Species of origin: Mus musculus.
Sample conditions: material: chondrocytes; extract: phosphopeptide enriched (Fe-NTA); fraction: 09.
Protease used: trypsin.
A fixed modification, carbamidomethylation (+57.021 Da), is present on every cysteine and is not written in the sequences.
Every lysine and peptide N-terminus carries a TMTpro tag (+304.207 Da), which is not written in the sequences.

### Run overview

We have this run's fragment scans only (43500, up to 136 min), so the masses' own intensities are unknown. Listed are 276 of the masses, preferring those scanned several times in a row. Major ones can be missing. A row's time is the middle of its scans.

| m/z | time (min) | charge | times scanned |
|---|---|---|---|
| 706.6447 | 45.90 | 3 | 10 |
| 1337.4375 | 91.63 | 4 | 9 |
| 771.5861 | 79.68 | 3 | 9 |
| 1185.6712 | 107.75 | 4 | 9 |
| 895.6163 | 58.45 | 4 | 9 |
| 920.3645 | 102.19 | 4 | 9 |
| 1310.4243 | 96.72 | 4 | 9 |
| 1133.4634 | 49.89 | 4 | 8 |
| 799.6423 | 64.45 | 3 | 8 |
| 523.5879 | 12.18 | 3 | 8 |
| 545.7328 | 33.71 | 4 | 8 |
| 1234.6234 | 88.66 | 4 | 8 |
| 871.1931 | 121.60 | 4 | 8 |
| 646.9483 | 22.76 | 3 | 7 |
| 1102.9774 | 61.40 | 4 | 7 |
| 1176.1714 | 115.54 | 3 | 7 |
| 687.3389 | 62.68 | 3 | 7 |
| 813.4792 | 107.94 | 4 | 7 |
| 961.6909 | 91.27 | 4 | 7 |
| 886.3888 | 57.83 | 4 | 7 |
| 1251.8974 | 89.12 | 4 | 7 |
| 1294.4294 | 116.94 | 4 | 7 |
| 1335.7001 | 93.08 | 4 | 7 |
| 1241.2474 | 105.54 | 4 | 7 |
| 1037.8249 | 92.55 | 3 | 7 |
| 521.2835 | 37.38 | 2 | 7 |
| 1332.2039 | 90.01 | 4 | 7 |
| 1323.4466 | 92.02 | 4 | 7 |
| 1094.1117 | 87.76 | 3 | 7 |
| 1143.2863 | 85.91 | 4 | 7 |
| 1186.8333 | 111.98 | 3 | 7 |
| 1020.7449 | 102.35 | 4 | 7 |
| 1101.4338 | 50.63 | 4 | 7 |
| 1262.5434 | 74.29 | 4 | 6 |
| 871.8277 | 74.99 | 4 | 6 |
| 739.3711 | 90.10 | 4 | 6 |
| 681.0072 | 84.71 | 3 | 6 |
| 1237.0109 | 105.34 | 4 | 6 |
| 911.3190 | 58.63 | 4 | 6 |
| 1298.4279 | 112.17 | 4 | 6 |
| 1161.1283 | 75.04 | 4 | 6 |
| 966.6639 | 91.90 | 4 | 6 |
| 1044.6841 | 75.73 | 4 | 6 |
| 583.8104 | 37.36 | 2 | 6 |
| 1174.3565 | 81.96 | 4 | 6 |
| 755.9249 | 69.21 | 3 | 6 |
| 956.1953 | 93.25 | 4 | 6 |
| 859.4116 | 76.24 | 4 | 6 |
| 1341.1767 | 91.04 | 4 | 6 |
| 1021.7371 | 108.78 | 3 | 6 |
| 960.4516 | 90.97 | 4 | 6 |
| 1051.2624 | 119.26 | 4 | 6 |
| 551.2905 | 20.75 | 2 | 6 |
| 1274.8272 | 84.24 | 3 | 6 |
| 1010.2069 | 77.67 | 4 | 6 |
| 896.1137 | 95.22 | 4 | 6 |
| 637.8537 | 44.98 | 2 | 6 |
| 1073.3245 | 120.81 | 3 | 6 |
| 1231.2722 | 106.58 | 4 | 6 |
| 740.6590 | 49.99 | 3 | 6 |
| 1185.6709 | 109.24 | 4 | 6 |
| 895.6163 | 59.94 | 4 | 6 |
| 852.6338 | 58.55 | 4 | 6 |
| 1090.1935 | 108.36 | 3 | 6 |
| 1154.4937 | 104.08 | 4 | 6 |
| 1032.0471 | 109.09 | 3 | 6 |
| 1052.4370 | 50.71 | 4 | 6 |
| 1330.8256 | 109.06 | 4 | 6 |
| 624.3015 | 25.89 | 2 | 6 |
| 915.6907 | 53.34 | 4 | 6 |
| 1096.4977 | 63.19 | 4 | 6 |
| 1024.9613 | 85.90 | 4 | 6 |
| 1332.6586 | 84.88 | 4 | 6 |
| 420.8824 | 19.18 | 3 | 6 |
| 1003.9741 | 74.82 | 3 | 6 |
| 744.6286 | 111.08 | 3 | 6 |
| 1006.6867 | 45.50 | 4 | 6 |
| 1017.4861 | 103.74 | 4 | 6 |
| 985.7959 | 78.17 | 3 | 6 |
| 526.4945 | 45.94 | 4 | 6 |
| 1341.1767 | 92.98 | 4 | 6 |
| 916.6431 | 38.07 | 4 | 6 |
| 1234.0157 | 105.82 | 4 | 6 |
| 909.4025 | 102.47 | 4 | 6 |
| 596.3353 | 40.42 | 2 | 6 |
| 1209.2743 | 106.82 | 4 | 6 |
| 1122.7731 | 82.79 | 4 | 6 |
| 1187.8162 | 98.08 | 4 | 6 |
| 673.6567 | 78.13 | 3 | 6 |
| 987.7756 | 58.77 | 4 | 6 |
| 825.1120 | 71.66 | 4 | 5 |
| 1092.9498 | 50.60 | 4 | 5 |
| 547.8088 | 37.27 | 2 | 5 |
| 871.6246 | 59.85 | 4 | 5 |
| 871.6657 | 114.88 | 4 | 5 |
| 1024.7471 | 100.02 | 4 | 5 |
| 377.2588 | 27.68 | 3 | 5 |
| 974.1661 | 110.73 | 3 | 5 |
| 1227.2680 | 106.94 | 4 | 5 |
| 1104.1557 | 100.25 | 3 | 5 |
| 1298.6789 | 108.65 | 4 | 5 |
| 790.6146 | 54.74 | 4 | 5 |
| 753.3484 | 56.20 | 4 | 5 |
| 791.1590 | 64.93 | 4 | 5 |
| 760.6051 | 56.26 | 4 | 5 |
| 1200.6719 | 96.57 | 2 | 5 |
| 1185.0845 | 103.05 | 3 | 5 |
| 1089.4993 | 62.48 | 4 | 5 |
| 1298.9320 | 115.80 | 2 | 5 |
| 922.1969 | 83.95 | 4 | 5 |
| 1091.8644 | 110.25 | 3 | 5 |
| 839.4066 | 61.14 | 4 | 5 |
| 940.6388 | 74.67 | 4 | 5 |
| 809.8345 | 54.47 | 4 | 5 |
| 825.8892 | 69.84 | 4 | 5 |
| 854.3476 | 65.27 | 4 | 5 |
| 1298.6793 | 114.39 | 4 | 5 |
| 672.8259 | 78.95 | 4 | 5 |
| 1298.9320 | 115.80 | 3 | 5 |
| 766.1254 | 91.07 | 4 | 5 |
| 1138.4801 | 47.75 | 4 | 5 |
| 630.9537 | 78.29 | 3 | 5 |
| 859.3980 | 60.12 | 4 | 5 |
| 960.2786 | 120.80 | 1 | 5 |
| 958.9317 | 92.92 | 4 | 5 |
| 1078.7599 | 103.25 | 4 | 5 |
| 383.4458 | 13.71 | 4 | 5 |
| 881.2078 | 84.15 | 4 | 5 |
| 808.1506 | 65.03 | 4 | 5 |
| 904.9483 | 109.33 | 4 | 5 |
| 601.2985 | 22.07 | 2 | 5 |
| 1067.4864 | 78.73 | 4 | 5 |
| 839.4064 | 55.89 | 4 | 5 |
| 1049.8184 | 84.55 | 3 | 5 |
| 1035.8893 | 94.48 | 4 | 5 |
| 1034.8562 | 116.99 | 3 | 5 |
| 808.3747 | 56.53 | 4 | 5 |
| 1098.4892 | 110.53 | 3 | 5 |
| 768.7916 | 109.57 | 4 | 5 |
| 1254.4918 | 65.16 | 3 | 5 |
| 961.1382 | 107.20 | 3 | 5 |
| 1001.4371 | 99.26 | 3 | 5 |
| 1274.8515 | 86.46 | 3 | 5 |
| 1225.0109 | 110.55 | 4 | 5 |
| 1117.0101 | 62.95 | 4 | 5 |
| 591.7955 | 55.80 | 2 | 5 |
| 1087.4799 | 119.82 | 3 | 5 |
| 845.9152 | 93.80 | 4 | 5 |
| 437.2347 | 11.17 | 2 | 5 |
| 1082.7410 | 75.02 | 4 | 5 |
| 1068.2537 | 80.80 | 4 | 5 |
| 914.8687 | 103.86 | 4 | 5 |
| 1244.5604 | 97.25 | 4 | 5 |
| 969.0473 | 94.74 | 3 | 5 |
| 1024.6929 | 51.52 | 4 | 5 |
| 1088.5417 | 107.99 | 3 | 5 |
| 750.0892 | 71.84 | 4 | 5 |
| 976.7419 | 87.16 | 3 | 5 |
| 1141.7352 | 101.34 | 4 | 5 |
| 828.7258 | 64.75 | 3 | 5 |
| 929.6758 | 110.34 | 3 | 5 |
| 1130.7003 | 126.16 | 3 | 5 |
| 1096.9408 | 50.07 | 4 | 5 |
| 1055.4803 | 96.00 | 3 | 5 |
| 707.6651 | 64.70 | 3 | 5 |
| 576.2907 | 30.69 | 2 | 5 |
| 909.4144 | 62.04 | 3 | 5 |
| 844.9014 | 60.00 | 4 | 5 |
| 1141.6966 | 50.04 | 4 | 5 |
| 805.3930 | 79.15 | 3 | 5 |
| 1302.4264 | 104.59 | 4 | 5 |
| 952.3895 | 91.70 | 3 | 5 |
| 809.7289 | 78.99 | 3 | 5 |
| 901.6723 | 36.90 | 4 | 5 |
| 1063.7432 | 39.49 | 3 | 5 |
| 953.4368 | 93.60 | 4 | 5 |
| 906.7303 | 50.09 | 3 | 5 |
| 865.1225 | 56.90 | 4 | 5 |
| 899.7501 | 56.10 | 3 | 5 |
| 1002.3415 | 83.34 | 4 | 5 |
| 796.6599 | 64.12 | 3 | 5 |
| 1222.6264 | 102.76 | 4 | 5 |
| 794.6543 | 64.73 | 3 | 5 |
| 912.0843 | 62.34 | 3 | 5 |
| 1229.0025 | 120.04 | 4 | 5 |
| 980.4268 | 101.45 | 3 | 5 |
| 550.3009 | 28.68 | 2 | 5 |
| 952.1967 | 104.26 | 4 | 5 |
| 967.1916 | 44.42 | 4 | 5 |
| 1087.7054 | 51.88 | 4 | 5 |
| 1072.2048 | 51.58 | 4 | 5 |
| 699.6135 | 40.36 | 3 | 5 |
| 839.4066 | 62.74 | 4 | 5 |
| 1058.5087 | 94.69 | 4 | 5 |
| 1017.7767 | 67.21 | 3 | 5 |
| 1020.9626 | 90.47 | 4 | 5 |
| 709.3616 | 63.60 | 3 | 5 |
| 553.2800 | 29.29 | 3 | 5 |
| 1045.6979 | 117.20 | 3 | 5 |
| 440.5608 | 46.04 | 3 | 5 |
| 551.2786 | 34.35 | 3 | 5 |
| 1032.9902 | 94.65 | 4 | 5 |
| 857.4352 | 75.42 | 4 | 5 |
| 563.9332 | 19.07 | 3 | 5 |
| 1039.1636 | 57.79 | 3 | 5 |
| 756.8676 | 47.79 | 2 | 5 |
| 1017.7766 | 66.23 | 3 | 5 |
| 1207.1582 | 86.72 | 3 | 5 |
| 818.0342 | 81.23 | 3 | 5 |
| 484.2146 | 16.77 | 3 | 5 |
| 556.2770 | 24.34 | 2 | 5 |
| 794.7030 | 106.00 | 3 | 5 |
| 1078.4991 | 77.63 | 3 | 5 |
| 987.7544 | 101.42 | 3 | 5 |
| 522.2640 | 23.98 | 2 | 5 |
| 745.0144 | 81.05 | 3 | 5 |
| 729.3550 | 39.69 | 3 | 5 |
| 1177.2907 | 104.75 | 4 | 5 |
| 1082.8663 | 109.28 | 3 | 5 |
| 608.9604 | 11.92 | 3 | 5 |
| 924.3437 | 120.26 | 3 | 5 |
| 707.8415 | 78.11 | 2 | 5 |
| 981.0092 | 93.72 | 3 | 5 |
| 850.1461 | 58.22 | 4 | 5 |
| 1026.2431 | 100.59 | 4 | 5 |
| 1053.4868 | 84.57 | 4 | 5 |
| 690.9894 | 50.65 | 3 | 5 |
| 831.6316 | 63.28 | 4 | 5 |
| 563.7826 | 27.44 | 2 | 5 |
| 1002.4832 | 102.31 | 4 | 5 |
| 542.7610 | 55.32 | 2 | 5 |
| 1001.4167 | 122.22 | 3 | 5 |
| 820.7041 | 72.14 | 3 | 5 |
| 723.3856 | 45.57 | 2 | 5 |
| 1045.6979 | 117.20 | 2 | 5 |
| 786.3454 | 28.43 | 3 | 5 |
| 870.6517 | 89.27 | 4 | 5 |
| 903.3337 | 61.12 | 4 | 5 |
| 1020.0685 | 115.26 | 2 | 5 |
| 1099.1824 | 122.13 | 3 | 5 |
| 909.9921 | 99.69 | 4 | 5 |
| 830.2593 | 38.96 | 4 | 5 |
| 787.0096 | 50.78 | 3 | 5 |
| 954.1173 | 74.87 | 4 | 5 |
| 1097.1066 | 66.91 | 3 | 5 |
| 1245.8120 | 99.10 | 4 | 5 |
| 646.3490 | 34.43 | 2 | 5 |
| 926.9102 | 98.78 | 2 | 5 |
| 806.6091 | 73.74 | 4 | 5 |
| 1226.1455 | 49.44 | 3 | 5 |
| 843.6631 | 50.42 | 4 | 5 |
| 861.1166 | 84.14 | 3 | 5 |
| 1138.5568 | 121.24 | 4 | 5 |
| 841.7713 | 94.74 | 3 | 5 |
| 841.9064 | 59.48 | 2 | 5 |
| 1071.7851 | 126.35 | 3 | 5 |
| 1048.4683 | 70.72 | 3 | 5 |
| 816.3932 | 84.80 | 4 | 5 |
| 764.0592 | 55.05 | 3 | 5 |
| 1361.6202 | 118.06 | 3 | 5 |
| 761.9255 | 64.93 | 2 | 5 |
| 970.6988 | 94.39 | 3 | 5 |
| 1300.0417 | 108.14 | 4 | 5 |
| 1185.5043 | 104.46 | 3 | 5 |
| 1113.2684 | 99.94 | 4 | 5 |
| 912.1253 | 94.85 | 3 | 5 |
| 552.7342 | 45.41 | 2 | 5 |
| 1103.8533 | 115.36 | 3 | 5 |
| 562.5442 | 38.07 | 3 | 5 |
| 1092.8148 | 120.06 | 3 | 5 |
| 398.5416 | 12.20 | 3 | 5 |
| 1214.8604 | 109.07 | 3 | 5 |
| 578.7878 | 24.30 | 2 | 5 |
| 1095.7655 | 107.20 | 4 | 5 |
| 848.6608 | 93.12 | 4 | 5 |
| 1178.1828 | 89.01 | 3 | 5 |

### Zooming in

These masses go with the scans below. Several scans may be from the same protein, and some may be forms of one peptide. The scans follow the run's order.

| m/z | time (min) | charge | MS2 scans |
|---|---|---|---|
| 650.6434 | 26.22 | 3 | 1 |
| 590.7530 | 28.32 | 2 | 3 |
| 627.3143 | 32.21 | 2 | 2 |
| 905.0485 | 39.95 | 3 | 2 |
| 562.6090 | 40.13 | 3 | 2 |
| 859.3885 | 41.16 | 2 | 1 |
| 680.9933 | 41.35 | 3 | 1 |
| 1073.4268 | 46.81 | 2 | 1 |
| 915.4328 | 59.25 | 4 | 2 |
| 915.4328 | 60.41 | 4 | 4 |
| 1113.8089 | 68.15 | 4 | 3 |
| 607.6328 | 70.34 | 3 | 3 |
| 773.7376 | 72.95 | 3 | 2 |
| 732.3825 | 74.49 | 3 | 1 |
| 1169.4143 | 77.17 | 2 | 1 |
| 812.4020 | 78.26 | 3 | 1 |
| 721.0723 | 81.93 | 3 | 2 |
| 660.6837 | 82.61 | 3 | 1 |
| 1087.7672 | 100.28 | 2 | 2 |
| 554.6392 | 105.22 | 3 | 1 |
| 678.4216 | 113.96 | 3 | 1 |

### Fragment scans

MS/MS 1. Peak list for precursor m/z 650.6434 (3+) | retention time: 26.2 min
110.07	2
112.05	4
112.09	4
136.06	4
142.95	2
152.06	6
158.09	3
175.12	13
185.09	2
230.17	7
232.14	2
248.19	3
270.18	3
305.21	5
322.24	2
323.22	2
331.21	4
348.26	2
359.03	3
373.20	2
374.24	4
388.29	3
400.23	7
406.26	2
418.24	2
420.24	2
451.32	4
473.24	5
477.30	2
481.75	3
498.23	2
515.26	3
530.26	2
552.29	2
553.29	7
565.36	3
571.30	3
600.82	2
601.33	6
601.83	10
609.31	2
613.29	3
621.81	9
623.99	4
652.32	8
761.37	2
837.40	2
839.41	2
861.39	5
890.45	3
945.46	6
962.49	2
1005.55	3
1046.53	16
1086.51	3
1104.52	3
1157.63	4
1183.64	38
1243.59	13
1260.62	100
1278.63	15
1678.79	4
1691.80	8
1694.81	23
Fragment annotation: {"175.12": "y1 +R", "232.14": "y2 +G", "331.21": "y3 +V", "406.26": "b1 +T", "477.30": "b2 +A", "890.45": "b6", "600.82": "b9++ +PGR", "158.09": "y1-NH3", "400.23": "y4-H3PO4", "515.26": "y5-H3PO4", "652.32": "y6-H3PO4", "962.49": "y9-H3PO4", "481.75": "y9-H3PO4++", "1260.62": "y12-H3PO4", "761.37": "b12-H3PO4++", "839.41": "b14-H3PO4++", "609.31": "int PSNPGR", "110.07": "imm H", "112.09": "imm R-NH3", "305.21": "tag ion"}
Proposed peptides:
#1 TADPSNPGRHDS[Phospho]VGR - very strong

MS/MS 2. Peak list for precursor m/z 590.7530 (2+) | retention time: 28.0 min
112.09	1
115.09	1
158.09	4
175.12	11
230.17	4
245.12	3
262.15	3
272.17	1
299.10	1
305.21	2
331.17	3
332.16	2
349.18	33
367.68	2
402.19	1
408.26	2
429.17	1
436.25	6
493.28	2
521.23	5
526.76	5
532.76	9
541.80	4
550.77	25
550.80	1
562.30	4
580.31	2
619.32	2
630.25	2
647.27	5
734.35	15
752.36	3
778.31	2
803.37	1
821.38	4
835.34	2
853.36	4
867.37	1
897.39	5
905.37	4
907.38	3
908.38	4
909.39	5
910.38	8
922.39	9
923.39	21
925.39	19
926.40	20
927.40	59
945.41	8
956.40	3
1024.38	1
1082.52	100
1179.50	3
Fragment annotation: {"175.12": "y1 +R", "262.15": "y2 +S", "349.18": "y3 +S", "521.23": "y5 +GD", "436.25": "b1 +M", "493.28": "b2 +G", "158.09": "y1-NH3", "245.12": "y2-NH3", "331.17": "y3-H2O", "332.16": "y3-NH3", "647.27": "y7-H3PO4", "562.30": "b3-H3PO4", "619.32": "b4-H3PO4", "734.35": "b5-H3PO4", "821.38": "b6-H3PO4", "408.26": "a1", "112.09": "imm R-NH3", "305.21": "tag ion"}
Proposed peptides:
#1 MGS[Phospho]GDSSR - very strong

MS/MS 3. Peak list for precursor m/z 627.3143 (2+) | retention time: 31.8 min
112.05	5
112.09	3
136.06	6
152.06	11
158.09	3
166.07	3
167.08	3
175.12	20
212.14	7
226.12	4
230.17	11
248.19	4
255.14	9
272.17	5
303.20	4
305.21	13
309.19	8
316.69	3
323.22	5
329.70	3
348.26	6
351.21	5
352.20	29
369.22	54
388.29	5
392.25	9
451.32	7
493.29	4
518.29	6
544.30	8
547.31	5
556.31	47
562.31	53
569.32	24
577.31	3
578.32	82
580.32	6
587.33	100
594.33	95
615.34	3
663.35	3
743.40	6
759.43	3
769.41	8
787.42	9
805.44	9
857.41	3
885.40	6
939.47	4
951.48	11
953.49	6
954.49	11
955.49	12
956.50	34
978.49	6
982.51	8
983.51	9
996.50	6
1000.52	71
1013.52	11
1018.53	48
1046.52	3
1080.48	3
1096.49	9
Fragment annotation: {"175.12": "y1 +R", "272.17": "y2 +P", "369.22": "y3 +P", "594.33": "y5 +PQ", "392.25": "b1 +S", "493.29": "b2 +T", "885.40": "b5 +S[Phospho]PQ", "158.09": "y1-NH3", "255.14": "y2-NH3", "351.21": "y3-H2O", "352.20": "y3-NH3", "577.31": "y5-NH3", "663.35": "y6-H3PO4", "562.31": "b3-H3PO4", "787.42": "b5-H3PO4", "857.41": "a5", "578.32": "prec-H3PO4++", "112.09": "imm R-NH3", "305.21": "tag ion"}
Proposed peptides:
#1 STS[Phospho]PQPPR - very strong

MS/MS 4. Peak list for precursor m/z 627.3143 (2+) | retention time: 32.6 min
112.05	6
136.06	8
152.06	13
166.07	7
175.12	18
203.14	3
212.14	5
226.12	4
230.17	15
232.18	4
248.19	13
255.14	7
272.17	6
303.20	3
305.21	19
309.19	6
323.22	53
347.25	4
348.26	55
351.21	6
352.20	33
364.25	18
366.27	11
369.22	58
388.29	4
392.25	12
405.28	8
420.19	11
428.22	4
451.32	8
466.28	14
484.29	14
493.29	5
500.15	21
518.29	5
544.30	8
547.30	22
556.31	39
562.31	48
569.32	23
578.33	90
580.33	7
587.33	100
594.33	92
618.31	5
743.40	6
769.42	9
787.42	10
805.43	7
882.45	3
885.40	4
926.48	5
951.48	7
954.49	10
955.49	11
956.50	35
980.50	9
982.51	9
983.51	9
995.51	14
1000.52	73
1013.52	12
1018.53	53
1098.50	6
The same precursor as scan 3. The peaks in common include scan 3's b1, b2, b5, y1, y2, y3 and y5.
Fragment annotation: {"175.12": "y1 +R", "272.17": "y2 +P", "369.22": "y3 +P", "594.33": "y5 +PQ", "392.25": "b1 +S", "493.29": "b2 +T", "885.40": "b5 +S[Phospho]PQ", "255.14": "y2-NH3", "351.21": "y3-H2O", "352.20": "y3-NH3", "562.31": "b3-H3PO4", "787.42": "b5-H3PO4", "364.25": "a1", "578.33": "prec-H3PO4++", "618.31": "prec-H2O++", "305.21": "tag ion"}
Proposed peptides:
#1 STS[Phospho]PQPPR - very strong

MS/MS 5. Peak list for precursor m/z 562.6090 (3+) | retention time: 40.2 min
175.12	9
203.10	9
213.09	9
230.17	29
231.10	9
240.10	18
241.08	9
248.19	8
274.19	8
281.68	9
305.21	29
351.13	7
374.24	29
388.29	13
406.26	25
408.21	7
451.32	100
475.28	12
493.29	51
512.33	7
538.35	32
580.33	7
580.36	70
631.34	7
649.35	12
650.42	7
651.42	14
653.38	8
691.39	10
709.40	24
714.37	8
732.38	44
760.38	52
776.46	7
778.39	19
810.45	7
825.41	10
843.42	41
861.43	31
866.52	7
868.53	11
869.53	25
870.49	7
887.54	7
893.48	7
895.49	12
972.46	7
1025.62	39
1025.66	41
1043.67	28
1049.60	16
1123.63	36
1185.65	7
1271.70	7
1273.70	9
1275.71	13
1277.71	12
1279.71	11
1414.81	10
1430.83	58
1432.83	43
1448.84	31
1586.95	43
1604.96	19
Fragment annotation: {"451.32": "y1 +K", "580.36": "y2 +E", "709.40": "y3 +E", "810.45": "y4 +T", "406.26": "b1 +T", "493.29": "b2 +S", "580.33": "b3 +S", "281.68": "y2-H2O++", "691.39": "y3-H2O", "475.28": "b2-H2O", "649.35": "b4-H3PO4", "778.39": "b5-H3PO4", "305.21": "tag ion"}
Proposed peptides:
#1 TSSS[Phospho]ETEEK - strong

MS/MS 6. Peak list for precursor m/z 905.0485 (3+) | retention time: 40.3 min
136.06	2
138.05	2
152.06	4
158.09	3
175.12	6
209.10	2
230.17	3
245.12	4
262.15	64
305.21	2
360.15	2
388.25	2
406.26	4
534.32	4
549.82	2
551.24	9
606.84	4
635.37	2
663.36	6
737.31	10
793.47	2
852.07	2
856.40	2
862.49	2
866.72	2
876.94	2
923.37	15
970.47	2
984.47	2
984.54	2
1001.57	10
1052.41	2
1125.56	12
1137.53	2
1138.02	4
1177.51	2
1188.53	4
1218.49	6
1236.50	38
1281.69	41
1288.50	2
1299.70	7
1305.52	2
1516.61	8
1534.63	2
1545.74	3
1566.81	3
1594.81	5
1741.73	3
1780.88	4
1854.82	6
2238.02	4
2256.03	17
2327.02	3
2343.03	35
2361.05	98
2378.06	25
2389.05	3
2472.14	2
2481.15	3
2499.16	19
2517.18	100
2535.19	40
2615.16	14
Fragment annotation: {"175.12": "y1 +R", "262.15": "y2 +S", "551.24": "y5 +SSD", "737.31": "y7 +GE", "923.37": "y9 +GE", "1052.41": "y10 +E", "1236.50": "y12 +PS", "406.26": "b1 +T", "534.32": "b2 +Q", "663.36": "b3 +E", "158.09": "y1-NH3", "245.12": "y2-NH3", "360.15": "y3-NH3", "1218.49": "y12-H2O", "1305.52": "y13-H3PO4", "1516.61": "y15-H3PO4", "1001.57": "b6-H3PO4", "549.82": "b7-H3PO4++", "606.84": "b8-H3PO4++", "1177.51": "b19-H3PO4++", "635.37": "a3", "305.21": "tag ion"}
Proposed peptides:
#1 TQEIS[Phospho]RPNS[Phospho]PSEGEGESSDSR - moderate
#2 TQEIS[Phospho]RPNSPS[Phospho]EGEGESSDSR - very weak

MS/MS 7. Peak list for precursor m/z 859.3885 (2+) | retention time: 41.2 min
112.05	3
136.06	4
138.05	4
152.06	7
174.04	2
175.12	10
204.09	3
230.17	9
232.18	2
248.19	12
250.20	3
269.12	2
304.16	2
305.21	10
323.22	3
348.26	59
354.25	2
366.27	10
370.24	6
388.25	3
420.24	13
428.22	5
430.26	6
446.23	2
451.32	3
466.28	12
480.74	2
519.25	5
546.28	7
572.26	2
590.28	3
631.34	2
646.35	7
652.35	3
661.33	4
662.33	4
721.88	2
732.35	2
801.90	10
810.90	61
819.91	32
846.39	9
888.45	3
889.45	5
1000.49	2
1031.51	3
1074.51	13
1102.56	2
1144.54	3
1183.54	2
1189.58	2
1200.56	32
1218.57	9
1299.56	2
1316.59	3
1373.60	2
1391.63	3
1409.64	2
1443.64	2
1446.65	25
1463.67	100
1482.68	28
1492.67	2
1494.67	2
Fragment annotation: {"175.12": "y1 +R", "304.16": "y2 +E", "519.25": "y4 +SQ", "590.28": "y5 +A", "661.33": "y6 +A", "888.45": "y8 +NL", "1074.51": "y10 +GE", "420.24": "b1 +D", "1200.56": "y12-H3PO4", "546.28": "b3-H3PO4", "732.35": "b5-H3PO4", "846.39": "b6-H3PO4", "305.21": "tag ion"}
Proposed peptides:
#1 DGS[Phospho]GENLAASQER - very strong

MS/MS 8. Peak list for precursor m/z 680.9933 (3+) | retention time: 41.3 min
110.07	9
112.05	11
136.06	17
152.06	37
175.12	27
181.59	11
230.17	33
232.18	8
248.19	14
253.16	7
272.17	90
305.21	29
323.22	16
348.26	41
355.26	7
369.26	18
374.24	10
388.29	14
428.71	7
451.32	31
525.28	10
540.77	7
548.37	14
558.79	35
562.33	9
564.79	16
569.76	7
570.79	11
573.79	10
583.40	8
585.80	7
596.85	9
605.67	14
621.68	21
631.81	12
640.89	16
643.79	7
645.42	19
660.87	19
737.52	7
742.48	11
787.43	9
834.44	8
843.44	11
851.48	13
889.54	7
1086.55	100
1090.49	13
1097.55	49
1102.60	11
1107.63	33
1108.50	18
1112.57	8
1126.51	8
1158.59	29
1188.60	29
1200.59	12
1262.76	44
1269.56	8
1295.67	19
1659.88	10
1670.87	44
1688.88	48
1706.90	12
Fragment annotation: {"175.12": "y1 +R", "272.17": "y2 +P", "737.52": "b1 +K", "369.26": "b1++", "562.33": "b5++", "525.28": "y5-H3PO4", "596.85": "b6-H3PO4++", "660.87": "b7-H3PO4++", "305.21": "tag ion"}
Proposed peptides:
#1 KPSSDS[Phospho]QPSS[Phospho]PR - moderate
#2 KPSSDS[Phospho]QPS[Phospho]SPR - very weak

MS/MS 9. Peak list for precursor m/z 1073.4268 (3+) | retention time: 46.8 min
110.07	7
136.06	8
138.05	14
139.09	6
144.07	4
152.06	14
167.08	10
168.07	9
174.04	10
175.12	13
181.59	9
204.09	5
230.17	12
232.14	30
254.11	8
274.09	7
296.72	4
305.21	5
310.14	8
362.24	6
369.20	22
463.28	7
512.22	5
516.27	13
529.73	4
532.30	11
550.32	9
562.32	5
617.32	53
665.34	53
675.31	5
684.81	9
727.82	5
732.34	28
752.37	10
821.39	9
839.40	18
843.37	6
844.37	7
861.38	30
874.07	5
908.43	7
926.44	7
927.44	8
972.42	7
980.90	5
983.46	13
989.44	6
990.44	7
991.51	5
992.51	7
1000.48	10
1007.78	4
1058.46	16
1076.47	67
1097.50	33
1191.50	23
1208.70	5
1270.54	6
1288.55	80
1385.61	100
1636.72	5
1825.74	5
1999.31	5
Fragment annotation: {"175.12": "y1 +R", "232.14": "y2 +G", "369.20": "y3 +H", "516.27": "y4 +F", "617.32": "y5 +T", "732.34": "y6 +D", "861.38": "y7 +E", "989.44": "y8 +Q", "1076.47": "y9 +S", "1191.50": "y10 +D", "1288.55": "y11 +P", "1385.61": "y12 +P", "362.24": "b1 +G", "463.28": "b2 +T", "550.32": "b3 +S", "665.34": "b4 +D", "752.37": "b5 +S", "839.40": "b6 +S", "926.44": "b7 +S", "983.46": "b8 +G", "1097.50": "b9 +N", "843.37": "y7-H2O", "972.42": "y8-NH3", "1058.46": "y9-H2O", "529.73": "y9-H2O++", "1270.54": "y11-H2O", "727.82": "y13-H3PO4++", "532.30": "b3-H2O", "821.39": "b6-H2O", "908.43": "b7-H2O", "310.14": "int PPD", "110.07": "imm H", "305.21": "tag ion", "844.37": "y7-H2O iso1", "927.44": "b7 iso1", "990.44": "y8 iso1"}
Proposed peptides:
#1 GTSDSSSGNVS[Phospho]EGDS[Phospho]PPDSQEDTFHGR as its M+2 isotope - very strong

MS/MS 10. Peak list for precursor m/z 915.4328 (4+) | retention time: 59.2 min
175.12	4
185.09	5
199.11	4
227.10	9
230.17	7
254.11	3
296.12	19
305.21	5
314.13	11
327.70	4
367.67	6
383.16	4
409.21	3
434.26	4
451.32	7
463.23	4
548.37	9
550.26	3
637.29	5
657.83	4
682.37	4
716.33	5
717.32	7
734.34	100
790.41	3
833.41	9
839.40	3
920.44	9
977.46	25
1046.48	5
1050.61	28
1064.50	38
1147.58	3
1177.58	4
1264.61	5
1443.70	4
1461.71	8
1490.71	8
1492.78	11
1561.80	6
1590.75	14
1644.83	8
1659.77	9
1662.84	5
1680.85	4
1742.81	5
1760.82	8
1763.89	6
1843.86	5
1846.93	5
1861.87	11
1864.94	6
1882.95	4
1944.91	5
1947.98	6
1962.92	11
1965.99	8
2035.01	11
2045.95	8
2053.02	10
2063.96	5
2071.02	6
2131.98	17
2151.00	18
Fragment annotation: {"175.12": "y1 +R", "463.23": "y5", "550.26": "y6 +S", "637.29": "y7 +S", "734.34": "y8 +P", "367.67": "y8++", "833.41": "y9 +V", "920.44": "y10 +S", "977.46": "y11 +G", "1064.50": "y12 +S", "1177.58": "y13 +I", "1264.61": "y14 +S", "1490.71": "y16 +PE", "434.26": "b1 +E", "1461.71": "b7", "1590.75": "b8 +E", "839.40": "b9++ +S", "1742.81": "b29++", "716.33": "y8-H2O", "717.32": "y8-NH3", "1046.48": "y12-H2O", "1050.61": "b4-H3PO4", "657.83": "b6-H2O++", "1443.70": "b7-H2O", "682.37": "b7-H3PO4++", "1492.78": "b8-H3PO4", "1659.77": "b9-H2O", "790.41": "b9-H3PO4++", "1680.85": "b10-H3PO4", "1760.82": "b10-H2O", "1861.87": "b11-H2O", "1882.95": "b12-H3PO4", "1962.92": "b12-H2O", "2063.96": "b13-H2O", "2071.02": "b14-H3PO4", "2151.00": "b14-H2O", "185.09": "int PS", "199.11": "int PE-CO", "227.10": "int PE", "296.12": "int PSE-H2O", "314.13": "int PSE", "305.21": "tag ion"}
Proposed peptides:
#1 EDKS[Phospho]PSEESTTTTSPESISGSVPSSGSSGR - strong
#2 EDKSPS[Phospho]EESTTTTSPESISGSVPSSGSSGR - very weak

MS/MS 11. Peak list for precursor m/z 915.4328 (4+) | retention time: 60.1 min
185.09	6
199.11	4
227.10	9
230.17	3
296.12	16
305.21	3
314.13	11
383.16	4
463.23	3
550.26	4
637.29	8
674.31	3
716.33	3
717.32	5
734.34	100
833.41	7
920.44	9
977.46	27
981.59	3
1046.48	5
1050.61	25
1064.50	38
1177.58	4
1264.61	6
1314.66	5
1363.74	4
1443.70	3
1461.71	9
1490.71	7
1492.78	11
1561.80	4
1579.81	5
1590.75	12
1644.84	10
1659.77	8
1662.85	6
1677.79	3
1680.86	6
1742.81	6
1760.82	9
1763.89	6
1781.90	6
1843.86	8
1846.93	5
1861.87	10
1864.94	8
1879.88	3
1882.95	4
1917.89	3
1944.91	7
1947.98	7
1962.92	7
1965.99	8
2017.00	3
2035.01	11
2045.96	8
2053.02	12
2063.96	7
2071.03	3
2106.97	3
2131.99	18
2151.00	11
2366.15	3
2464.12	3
The same precursor as scan 10. The peaks in common include that scan's y8, y9, y10, y11, y12, y13, y14 and y16.
Fragment annotation: {"463.23": "y5", "550.26": "y6 +S", "637.29": "y7 +S", "734.34": "y8 +P", "833.41": "y9 +V", "920.44": "y10 +S", "977.46": "y11 +G", "1064.50": "y12 +S", "1177.58": "y13 +I", "1264.61": "y14 +S", "1490.71": "y16 +PE", "981.59": "b3 +EDK", "1461.71": "b7", "1590.75": "b8 +E", "1677.79": "b9 +S", "1879.88": "b11 +TT", "1742.81": "b29++", "716.33": "y8-H2O", "717.32": "y8-NH3", "1046.48": "y12-H2O", "1050.61": "b4-H3PO4", "1314.66": "b6-H2O", "1363.74": "b7-H3PO4", "1443.70": "b7-H2O", "1492.78": "b8-H3PO4", "1579.81": "b9-H3PO4", "1659.77": "b9-H2O", "1680.86": "b10-H3PO4", "1760.82": "b10-H2O", "1781.90": "b11-H3PO4", "1861.87": "b11-H2O", "1882.95": "b12-H3PO4", "1962.92": "b12-H2O", "2063.96": "b13-H2O", "2071.03": "b14-H3PO4", "2151.00": "b14-H2O", "2464.12": "b17-H2O", "185.09": "int PS", "199.11": "int PE-CO", "227.10": "int PE", "296.12": "int PSE-H2O", "314.13": "int PSE", "305.21": "tag ion"}
Proposed peptides:
#1 EDKS[Phospho]PSEESTTTTSPESISGSVPSSGSSGR - strong

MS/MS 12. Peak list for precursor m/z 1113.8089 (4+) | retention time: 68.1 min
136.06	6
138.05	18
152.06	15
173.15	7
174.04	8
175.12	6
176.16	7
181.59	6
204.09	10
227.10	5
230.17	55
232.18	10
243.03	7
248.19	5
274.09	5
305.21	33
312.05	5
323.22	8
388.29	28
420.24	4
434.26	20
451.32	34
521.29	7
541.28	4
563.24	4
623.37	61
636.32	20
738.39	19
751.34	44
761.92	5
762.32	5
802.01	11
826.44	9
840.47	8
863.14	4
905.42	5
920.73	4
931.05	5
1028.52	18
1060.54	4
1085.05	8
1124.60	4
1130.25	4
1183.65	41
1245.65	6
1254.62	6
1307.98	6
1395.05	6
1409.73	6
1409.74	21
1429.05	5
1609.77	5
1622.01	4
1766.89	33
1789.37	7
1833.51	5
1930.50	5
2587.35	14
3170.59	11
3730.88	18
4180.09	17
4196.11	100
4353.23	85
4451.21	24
Fragment annotation: {"451.32": "y1 +K", "623.37": "y3 +GD", "738.39": "y4 +D", "802.01": "y6++ +KK", "931.05": "y8++ +EE", "434.26": "b1 +E", "521.29": "b2 +S", "636.32": "b3 +D", "751.34": "b4 +D", "1183.65": "b5 +K", "1409.74": "b7 +PE", "761.92": "b8++ +I", "826.44": "b9++ +E", "1766.89": "b10 +D", "305.21": "tag ion"}
Proposed peptides:
#1 ESDDKPEIEDVGS[Phospho]DEEEEEKKDGDK - very strong

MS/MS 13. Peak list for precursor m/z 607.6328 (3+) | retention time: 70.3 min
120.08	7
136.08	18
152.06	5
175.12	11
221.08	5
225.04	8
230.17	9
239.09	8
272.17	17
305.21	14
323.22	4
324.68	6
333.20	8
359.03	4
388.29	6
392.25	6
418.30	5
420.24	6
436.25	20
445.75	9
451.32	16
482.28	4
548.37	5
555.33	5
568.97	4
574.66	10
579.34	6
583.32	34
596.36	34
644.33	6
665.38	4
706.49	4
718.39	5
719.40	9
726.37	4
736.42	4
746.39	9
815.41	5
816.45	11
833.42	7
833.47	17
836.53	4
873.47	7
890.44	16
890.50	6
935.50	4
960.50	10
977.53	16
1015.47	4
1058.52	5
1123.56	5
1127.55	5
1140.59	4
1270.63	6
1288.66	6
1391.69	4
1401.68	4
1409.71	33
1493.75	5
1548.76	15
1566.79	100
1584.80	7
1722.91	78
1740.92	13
Fragment annotation: {"175.12": "y1 +R", "272.17": "y2 +P", "596.36": "y5 +PAR", "436.25": "b1 +M", "583.32": "b2 +F", "746.39": "b3 +Y", "833.42": "b4 +S", "890.44": "b5 +G", "482.28": "y4-NH3", "579.34": "y5-NH3", "665.38": "y6-H3PO4", "333.20": "y6-H3PO4++", "736.42": "y7-H3PO4", "833.47": "y8-H3PO4", "890.50": "y9-H3PO4", "445.75": "y9-H3PO4++", "977.53": "y10-H3PO4", "1140.59": "y11-H3PO4", "644.33": "y12-H3PO4++", "815.41": "b4-H2O", "1127.55": "b8-H3PO4", "726.37": "b11-H3PO4++", "555.33": "a2", "718.39": "a3", "120.08": "imm F", "136.08": "imm Y", "305.21": "tag ion"}
Proposed peptides:
#1 MFYSGPAS[Phospho]PARPR - very strong

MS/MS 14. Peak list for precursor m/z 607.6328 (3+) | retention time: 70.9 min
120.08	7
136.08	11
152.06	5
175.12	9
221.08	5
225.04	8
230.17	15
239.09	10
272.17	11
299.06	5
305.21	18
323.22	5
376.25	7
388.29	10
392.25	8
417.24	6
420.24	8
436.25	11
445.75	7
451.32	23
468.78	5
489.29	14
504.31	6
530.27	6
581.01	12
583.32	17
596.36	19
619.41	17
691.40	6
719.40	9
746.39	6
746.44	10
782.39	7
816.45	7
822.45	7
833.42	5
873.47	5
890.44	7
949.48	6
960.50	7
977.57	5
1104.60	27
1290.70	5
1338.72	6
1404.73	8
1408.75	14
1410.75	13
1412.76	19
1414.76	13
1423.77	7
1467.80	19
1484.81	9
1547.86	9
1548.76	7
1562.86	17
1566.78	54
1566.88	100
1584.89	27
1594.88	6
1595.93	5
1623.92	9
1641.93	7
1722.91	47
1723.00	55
The same precursor as scan 13. Recurring here: that scan's b1, b2, b3, b4, b5, y1, y2 and y5.
Fragment annotation: {"175.12": "y1 +R", "272.17": "y2 +P", "596.36": "y5 +PAR", "436.25": "b1 +M", "583.32": "b2 +F", "746.39": "b3 +Y", "833.42": "b4 +S", "890.44": "b5 +G", "417.24": "y8-H3PO4++", "445.75": "y9-H3PO4++", "120.08": "imm F", "136.08": "imm Y", "305.21": "tag ion"}
Proposed peptides:
#1 MFYSGPAS[Phospho]PARPR - strong

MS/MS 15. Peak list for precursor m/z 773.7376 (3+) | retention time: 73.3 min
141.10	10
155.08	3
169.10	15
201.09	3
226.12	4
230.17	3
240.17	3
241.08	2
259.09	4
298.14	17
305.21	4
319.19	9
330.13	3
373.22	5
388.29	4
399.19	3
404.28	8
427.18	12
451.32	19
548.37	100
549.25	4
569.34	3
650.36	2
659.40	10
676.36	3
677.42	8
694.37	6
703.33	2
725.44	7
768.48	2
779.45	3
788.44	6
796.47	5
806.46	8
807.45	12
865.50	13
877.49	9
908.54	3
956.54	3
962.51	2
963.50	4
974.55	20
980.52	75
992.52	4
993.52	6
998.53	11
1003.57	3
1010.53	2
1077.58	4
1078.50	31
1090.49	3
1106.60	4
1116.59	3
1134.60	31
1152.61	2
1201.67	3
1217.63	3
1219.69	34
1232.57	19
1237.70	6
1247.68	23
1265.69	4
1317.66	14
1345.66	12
Fragment annotation: {"373.22": "y3 +PTR", "1090.49": "y10", "694.37": "b4", "807.45": "b5 +L", "1003.57": "b7 +PV", "650.36": "y6-H3PO4", "992.52": "y10-H3PO4", "1217.63": "y12-H3PO4", "676.36": "b4-H2O", "779.45": "a5", "305.21": "tag ion", "993.52": "y10-H3PO4 iso1"}
Proposed peptides:
#1 SNSTLPVPQPSSAPPT[Phospho]PTR as its M+1 isotope - weak
#2 SNSTLPVPQPSS[Phospho]APPTPTR as its M+1 isotope - very weak
#3 SPISLCETPSHEEPK - very weak
#4 SNSTLPVPQPS[Phospho]SAPPTPTR as its M+1 isotope - very weak

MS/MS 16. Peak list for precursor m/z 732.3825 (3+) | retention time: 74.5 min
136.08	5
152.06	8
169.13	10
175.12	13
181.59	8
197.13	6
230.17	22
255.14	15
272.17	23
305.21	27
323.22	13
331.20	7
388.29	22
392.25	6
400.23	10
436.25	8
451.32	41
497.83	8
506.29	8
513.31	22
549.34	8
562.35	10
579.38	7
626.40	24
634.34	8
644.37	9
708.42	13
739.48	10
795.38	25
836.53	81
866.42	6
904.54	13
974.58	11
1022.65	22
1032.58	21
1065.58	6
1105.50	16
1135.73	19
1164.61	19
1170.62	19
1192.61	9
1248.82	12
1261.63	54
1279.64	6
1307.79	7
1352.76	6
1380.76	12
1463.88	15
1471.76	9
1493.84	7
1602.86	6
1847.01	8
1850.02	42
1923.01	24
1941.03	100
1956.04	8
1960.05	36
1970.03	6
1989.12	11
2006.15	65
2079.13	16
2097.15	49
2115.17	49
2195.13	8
Fragment annotation: {"175.12": "y1 +R", "272.17": "y2 +P", "400.23": "y3 +Q", "513.31": "y4 +I", "626.40": "y5 +L", "739.48": "y6 +L", "836.53": "y7 +P", "331.20": "b3++ +RAE", "1032.58": "b7", "1192.61": "b8 +C", "255.14": "y2-NH3", "1065.58": "y9-H3PO4", "644.37": "b3-NH3", "1261.63": "b9-H3PO4", "1471.76": "b11-H3PO4", "1164.61": "a8", "2195.13": "prec", "305.21": "tag ion"}
Proposed peptides:
#1 RAELSGNCS[Phospho]PLLIQPR - very strong

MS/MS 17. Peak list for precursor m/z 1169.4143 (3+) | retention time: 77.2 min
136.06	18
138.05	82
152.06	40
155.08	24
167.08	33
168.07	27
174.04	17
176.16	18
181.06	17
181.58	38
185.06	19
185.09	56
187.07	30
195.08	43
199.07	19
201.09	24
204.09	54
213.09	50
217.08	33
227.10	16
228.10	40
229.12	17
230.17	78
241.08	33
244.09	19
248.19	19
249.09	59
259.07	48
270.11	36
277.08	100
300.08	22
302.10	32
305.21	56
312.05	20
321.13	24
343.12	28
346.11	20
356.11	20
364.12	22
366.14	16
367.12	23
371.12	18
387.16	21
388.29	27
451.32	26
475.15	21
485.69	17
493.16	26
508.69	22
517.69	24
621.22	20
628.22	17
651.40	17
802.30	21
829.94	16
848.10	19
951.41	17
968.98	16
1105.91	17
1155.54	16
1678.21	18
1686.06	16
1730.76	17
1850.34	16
Fragment annotation: nothing assigned
Proposed peptides: unknown

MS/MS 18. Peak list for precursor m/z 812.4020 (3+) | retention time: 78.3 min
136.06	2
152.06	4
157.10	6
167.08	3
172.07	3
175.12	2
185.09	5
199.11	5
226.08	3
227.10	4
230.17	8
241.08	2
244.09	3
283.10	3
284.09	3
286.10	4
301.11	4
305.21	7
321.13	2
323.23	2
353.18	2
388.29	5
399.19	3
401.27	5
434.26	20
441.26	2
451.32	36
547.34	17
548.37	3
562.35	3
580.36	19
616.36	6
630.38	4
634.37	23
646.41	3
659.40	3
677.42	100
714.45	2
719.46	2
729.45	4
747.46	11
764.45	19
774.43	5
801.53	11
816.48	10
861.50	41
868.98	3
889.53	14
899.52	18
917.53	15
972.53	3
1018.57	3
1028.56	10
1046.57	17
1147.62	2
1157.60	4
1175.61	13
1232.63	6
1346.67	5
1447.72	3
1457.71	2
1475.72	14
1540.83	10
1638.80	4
Fragment annotation: {"451.32": "y1 +K", "580.36": "y2 +E", "677.42": "y3 +P", "764.45": "y4 +S", "861.50": "y5 +P", "434.26": "b1 +E", "547.34": "b2 +L", "634.37": "b3 +S", "747.46": "b4 +L", "562.35": "y2-H2O", "659.40": "y3-H2O", "972.53": "y6-H2O", "616.36": "b3-H2O", "729.45": "b4-H2O", "816.48": "b5-H3PO4", "917.53": "b6-H3PO4", "1046.57": "b7-H3PO4", "1175.61": "b8-H3PO4", "1232.63": "b9-H3PO4", "1346.67": "b10-H3PO4", "1475.72": "b11-H3PO4", "719.46": "a4", "157.10": "int PS-CO", "167.08": "int PS-H2O", "172.07": "int GN", "185.09": "int PS", "199.11": "int EP-CO", "226.08": "int NE-H2O", "227.10": "int EP", "244.09": "int NE", "283.10": "int EGN-H2O", "301.11": "int EGN", "305.21": "tag ion"}
Proposed peptides:
#1 ELSLS[Phospho]TEEGNEPSPEK as its M+1 isotope - moderate
#2 ELSLST[Phospho]EEGNEPSPEK as its M+1 isotope - very weak

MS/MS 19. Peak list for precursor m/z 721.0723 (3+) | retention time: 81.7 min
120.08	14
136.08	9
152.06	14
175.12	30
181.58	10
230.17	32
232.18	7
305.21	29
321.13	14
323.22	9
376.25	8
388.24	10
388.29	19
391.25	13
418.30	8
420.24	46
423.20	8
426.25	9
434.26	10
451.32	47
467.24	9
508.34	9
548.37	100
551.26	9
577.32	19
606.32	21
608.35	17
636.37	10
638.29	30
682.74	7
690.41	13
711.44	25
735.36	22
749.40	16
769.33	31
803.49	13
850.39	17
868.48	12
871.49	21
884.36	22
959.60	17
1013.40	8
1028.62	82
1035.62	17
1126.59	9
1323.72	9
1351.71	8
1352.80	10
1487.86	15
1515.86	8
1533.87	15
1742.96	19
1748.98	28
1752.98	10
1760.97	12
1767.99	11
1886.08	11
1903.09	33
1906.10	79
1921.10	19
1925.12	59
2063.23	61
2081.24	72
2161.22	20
Fragment annotation: {"451.32": "y1 +K", "548.37": "y2 +P", "711.44": "y3 +Y", "1035.62": "y7", "376.25": "b1 +A", "577.32": "b3 +SN", "690.41": "b4 +L", "803.49": "b5 +L", "959.60": "b6 +R", "1126.59": "b7 +S[Phospho]", "1351.71": "b10 +PGA", "1028.62": "b7-H3PO4", "1352.80": "b11-H3PO4", "1515.86": "b12-H3PO4", "1323.72": "a10", "136.08": "imm Y", "305.21": "tag ion"}
Proposed peptides:
#1 ASNLLRS[Phospho]PGAVYPK - very strong

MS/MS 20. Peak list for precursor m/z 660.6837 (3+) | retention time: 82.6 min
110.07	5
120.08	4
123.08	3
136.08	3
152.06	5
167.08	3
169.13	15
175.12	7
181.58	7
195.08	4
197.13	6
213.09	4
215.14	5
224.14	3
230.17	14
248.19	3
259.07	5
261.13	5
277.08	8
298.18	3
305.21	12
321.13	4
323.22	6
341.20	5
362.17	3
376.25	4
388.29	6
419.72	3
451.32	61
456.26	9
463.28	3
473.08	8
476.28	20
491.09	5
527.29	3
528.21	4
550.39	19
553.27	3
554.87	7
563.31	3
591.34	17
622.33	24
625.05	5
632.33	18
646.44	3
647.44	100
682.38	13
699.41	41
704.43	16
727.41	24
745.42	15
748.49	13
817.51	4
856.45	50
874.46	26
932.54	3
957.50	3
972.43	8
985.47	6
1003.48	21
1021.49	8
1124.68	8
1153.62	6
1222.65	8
Fragment annotation: {"451.32": "y1 +K", "550.39": "y2 +V", "647.44": "y3 +P", "748.49": "y4 +T", "476.28": "b2 +GN", "563.31": "b3 +S", "972.43": "b6 +S[Phospho]LE", "632.33": "b4-H3PO4", "745.42": "b5-H3PO4", "874.46": "b6-H3PO4", "1021.49": "b7-H3PO4", "298.18": "int TPV", "362.17": "int M[Oxidation]LT", "305.21": "tag ion"}
Proposed peptides:
#1 GNSS[Phospho]LEM[Oxidation]LTPVK - very strong

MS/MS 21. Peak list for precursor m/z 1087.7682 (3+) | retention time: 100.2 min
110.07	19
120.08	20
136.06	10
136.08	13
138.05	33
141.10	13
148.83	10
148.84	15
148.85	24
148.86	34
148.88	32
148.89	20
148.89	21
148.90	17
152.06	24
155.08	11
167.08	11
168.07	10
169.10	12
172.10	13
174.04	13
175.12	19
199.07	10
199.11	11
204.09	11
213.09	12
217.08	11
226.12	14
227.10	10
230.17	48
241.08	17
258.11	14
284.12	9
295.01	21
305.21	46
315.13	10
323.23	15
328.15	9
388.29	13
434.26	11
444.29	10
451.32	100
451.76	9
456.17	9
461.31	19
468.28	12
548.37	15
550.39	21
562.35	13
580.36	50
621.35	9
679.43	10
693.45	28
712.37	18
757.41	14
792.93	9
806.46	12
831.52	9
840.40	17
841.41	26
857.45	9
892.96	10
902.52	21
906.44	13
Fragment annotation: nothing assigned
Proposed peptides: no confident match

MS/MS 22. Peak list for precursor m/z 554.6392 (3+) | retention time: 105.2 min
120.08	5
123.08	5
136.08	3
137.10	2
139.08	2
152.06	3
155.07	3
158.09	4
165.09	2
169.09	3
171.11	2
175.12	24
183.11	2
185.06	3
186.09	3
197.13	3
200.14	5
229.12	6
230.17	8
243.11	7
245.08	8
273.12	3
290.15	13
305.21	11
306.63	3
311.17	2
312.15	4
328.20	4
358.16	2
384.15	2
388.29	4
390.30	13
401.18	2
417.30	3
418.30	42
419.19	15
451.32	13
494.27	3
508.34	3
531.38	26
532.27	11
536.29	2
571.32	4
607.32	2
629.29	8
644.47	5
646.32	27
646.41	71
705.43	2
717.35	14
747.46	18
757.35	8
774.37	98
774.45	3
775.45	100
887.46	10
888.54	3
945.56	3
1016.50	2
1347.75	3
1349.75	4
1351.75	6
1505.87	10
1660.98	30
Fragment annotation: {"175.12": "y1 +R", "290.15": "y2 +D", "419.19": "y3 +E", "532.27": "y4 +I", "646.32": "y5 +N", "717.35": "y6 +A", "774.37": "y7 +G", "887.46": "y8 +I", "1016.50": "y9 +E", "418.30": "b1 +I", "531.38": "b2 +L", "646.41": "b3 +D", "775.45": "b4 +E", "888.54": "b5 +I", "945.56": "b6 +G", "158.09": "y1-NH3", "273.12": "y2-NH3", "401.18": "y3-H2O", "629.29": "y5-NH3", "757.35": "y7-NH3", "390.30": "a1", "747.46": "a4", "171.11": "int IG", "186.09": "int AN", "229.12": "int LD", "243.11": "int GAN", "245.08": "int DE", "358.16": "int LDE", "305.21": "tag ion"}
Proposed peptides:
#1 ILDEIGANIEDR - very strong

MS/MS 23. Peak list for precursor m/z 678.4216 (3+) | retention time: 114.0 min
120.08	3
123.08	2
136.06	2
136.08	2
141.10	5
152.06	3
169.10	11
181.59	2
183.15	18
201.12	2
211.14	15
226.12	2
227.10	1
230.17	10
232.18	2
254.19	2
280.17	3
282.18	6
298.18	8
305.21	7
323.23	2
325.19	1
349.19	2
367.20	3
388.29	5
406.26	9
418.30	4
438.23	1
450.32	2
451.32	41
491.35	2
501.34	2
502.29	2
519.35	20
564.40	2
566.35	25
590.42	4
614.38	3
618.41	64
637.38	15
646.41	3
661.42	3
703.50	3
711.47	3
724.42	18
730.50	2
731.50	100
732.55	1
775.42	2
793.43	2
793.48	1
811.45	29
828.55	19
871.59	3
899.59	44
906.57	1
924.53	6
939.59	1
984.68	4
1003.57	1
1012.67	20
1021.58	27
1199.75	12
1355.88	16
Fragment annotation: {"451.32": "y1 +K", "566.35": "y2 +D", "637.38": "y3 +A", "724.42": "y4 +S", "811.45": "y5 +S", "924.53": "y6 +L", "1021.58": "y7 +P", "406.26": "b1 +T", "519.35": "b2 +L", "618.41": "b3 +V", "731.50": "b4 +L", "828.55": "b5 +P", "899.59": "b6 +A", "1012.67": "b7 +L", "793.43": "y5-H2O", "1003.57": "y7-H2O", "502.29": "y7-H2O++", "501.34": "b2-H2O", "491.35": "a2", "590.42": "a3", "703.50": "a4", "871.59": "a6", "984.68": "a7", "141.10": "int PA-CO", "169.10": "int PA", "183.15": "int LP-CO", "201.12": "int LS", "211.14": "int LP", "280.17": "int PLS-H2O", "282.18": "int LPA", "298.18": "int PLS", "305.21": "tag ion"}
Proposed peptides:
#1 TLVLPALPLSSADK - very strong

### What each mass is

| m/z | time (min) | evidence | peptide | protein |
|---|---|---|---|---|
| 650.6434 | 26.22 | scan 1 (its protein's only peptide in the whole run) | TADPSNPGRHDS[Phospho]VGR | Spats2 (rests on one peptide) |
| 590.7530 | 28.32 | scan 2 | MGS[Phospho]GDSSR | Phf10 |
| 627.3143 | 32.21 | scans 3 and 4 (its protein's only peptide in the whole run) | STS[Phospho]PQPPR | Hivep2 (rests on one peptide) |
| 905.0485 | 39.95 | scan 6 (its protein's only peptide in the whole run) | TQEIS[Phospho]RPNS[Phospho]PSEGEGESSDSR (site uncertain) | Rere (rests on one peptide) |
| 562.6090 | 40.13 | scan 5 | TSSS[Phospho]ETEEK | Cd2ap |
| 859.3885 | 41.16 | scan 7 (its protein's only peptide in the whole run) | DGS[Phospho]GENLAASQER | Bltp3a (rests on one peptide) |
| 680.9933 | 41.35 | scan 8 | KPSSDS[Phospho]QPSS[Phospho]PR (site uncertain) | Arhgap39 |
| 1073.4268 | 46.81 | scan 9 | GTSDSSSGNVS[Phospho]EGDS[Phospho]PPDSQEDTFHGR as its M+2 isotope | Phf10 |
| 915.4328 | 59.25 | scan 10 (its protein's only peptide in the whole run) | EDKS[Phospho]PSEESTTTTSPESISGSVPSSGSSGR (site uncertain) | Rad23a (rests on one peptide) |
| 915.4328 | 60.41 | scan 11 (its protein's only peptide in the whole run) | EDKS[Phospho]PSEESTTTTSPESISGSVPSSGSSGR | Rad23a (rests on one peptide) |
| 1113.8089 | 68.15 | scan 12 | ESDDKPEIEDVGS[Phospho]DEEEEEKKDGDK | Hsp90aa1 |
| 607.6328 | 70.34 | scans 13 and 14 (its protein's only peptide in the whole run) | MFYSGPAS[Phospho]PARPR | Atad2 (rests on one peptide) |
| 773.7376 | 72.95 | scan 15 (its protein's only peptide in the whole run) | SNSTLPVPQPSSAPPT[Phospho]PTR as its M+1 isotope (uncertain) | Rbl2, if the peptide is right (rests on one peptide) |
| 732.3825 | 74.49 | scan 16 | RAELSGNCS[Phospho]PLLIQPR | Arhgap39 |
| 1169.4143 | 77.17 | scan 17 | unknown | - |
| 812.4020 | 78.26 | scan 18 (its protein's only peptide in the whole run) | ELSLS[Phospho]TEEGNEPSPEK as its M+1 isotope (site uncertain) | Hivep2 (rests on one peptide) |
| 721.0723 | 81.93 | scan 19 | ASNLLRS[Phospho]PGAVYPK | Cd2ap |
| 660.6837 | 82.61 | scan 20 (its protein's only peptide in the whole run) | GNSS[Phospho]LEM[Oxidation]LTPVK | Mdm1 (rests on one peptide) |
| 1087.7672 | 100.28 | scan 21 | unknown | - |
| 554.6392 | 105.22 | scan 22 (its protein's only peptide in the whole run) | ILDEIGANIEDR | Pycr1 (rests on one peptide) |
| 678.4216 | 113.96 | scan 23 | TLVLPALPLSSADK | Cd109 |

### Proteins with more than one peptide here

- Scans 2 and 9: 2 peptides of PHD finger protein 10 (Phf10, K4DI61). These scans cover residues 47-54 and 316-342 of its 497 residues.
- Scans 3, 4 and 18: 2 peptides of Transcription factor HIVEP2 (Hivep2, Q3UHF7). These scans cover residues 1919-1926 and 2411-2426 of its 2430 residues.
- Scans 5 and 19: 2 peptides of CD2-associated protein (Cd2ap, Q9JLQ0). These scans cover residues 231-239 and 398-411 of its 637 residues.
- Scans 8 and 16: 2 peptides of Rho GTPase-activating protein 39 (Arhgap39, P59281). These scans cover residues 274-301 of its 1107 residues.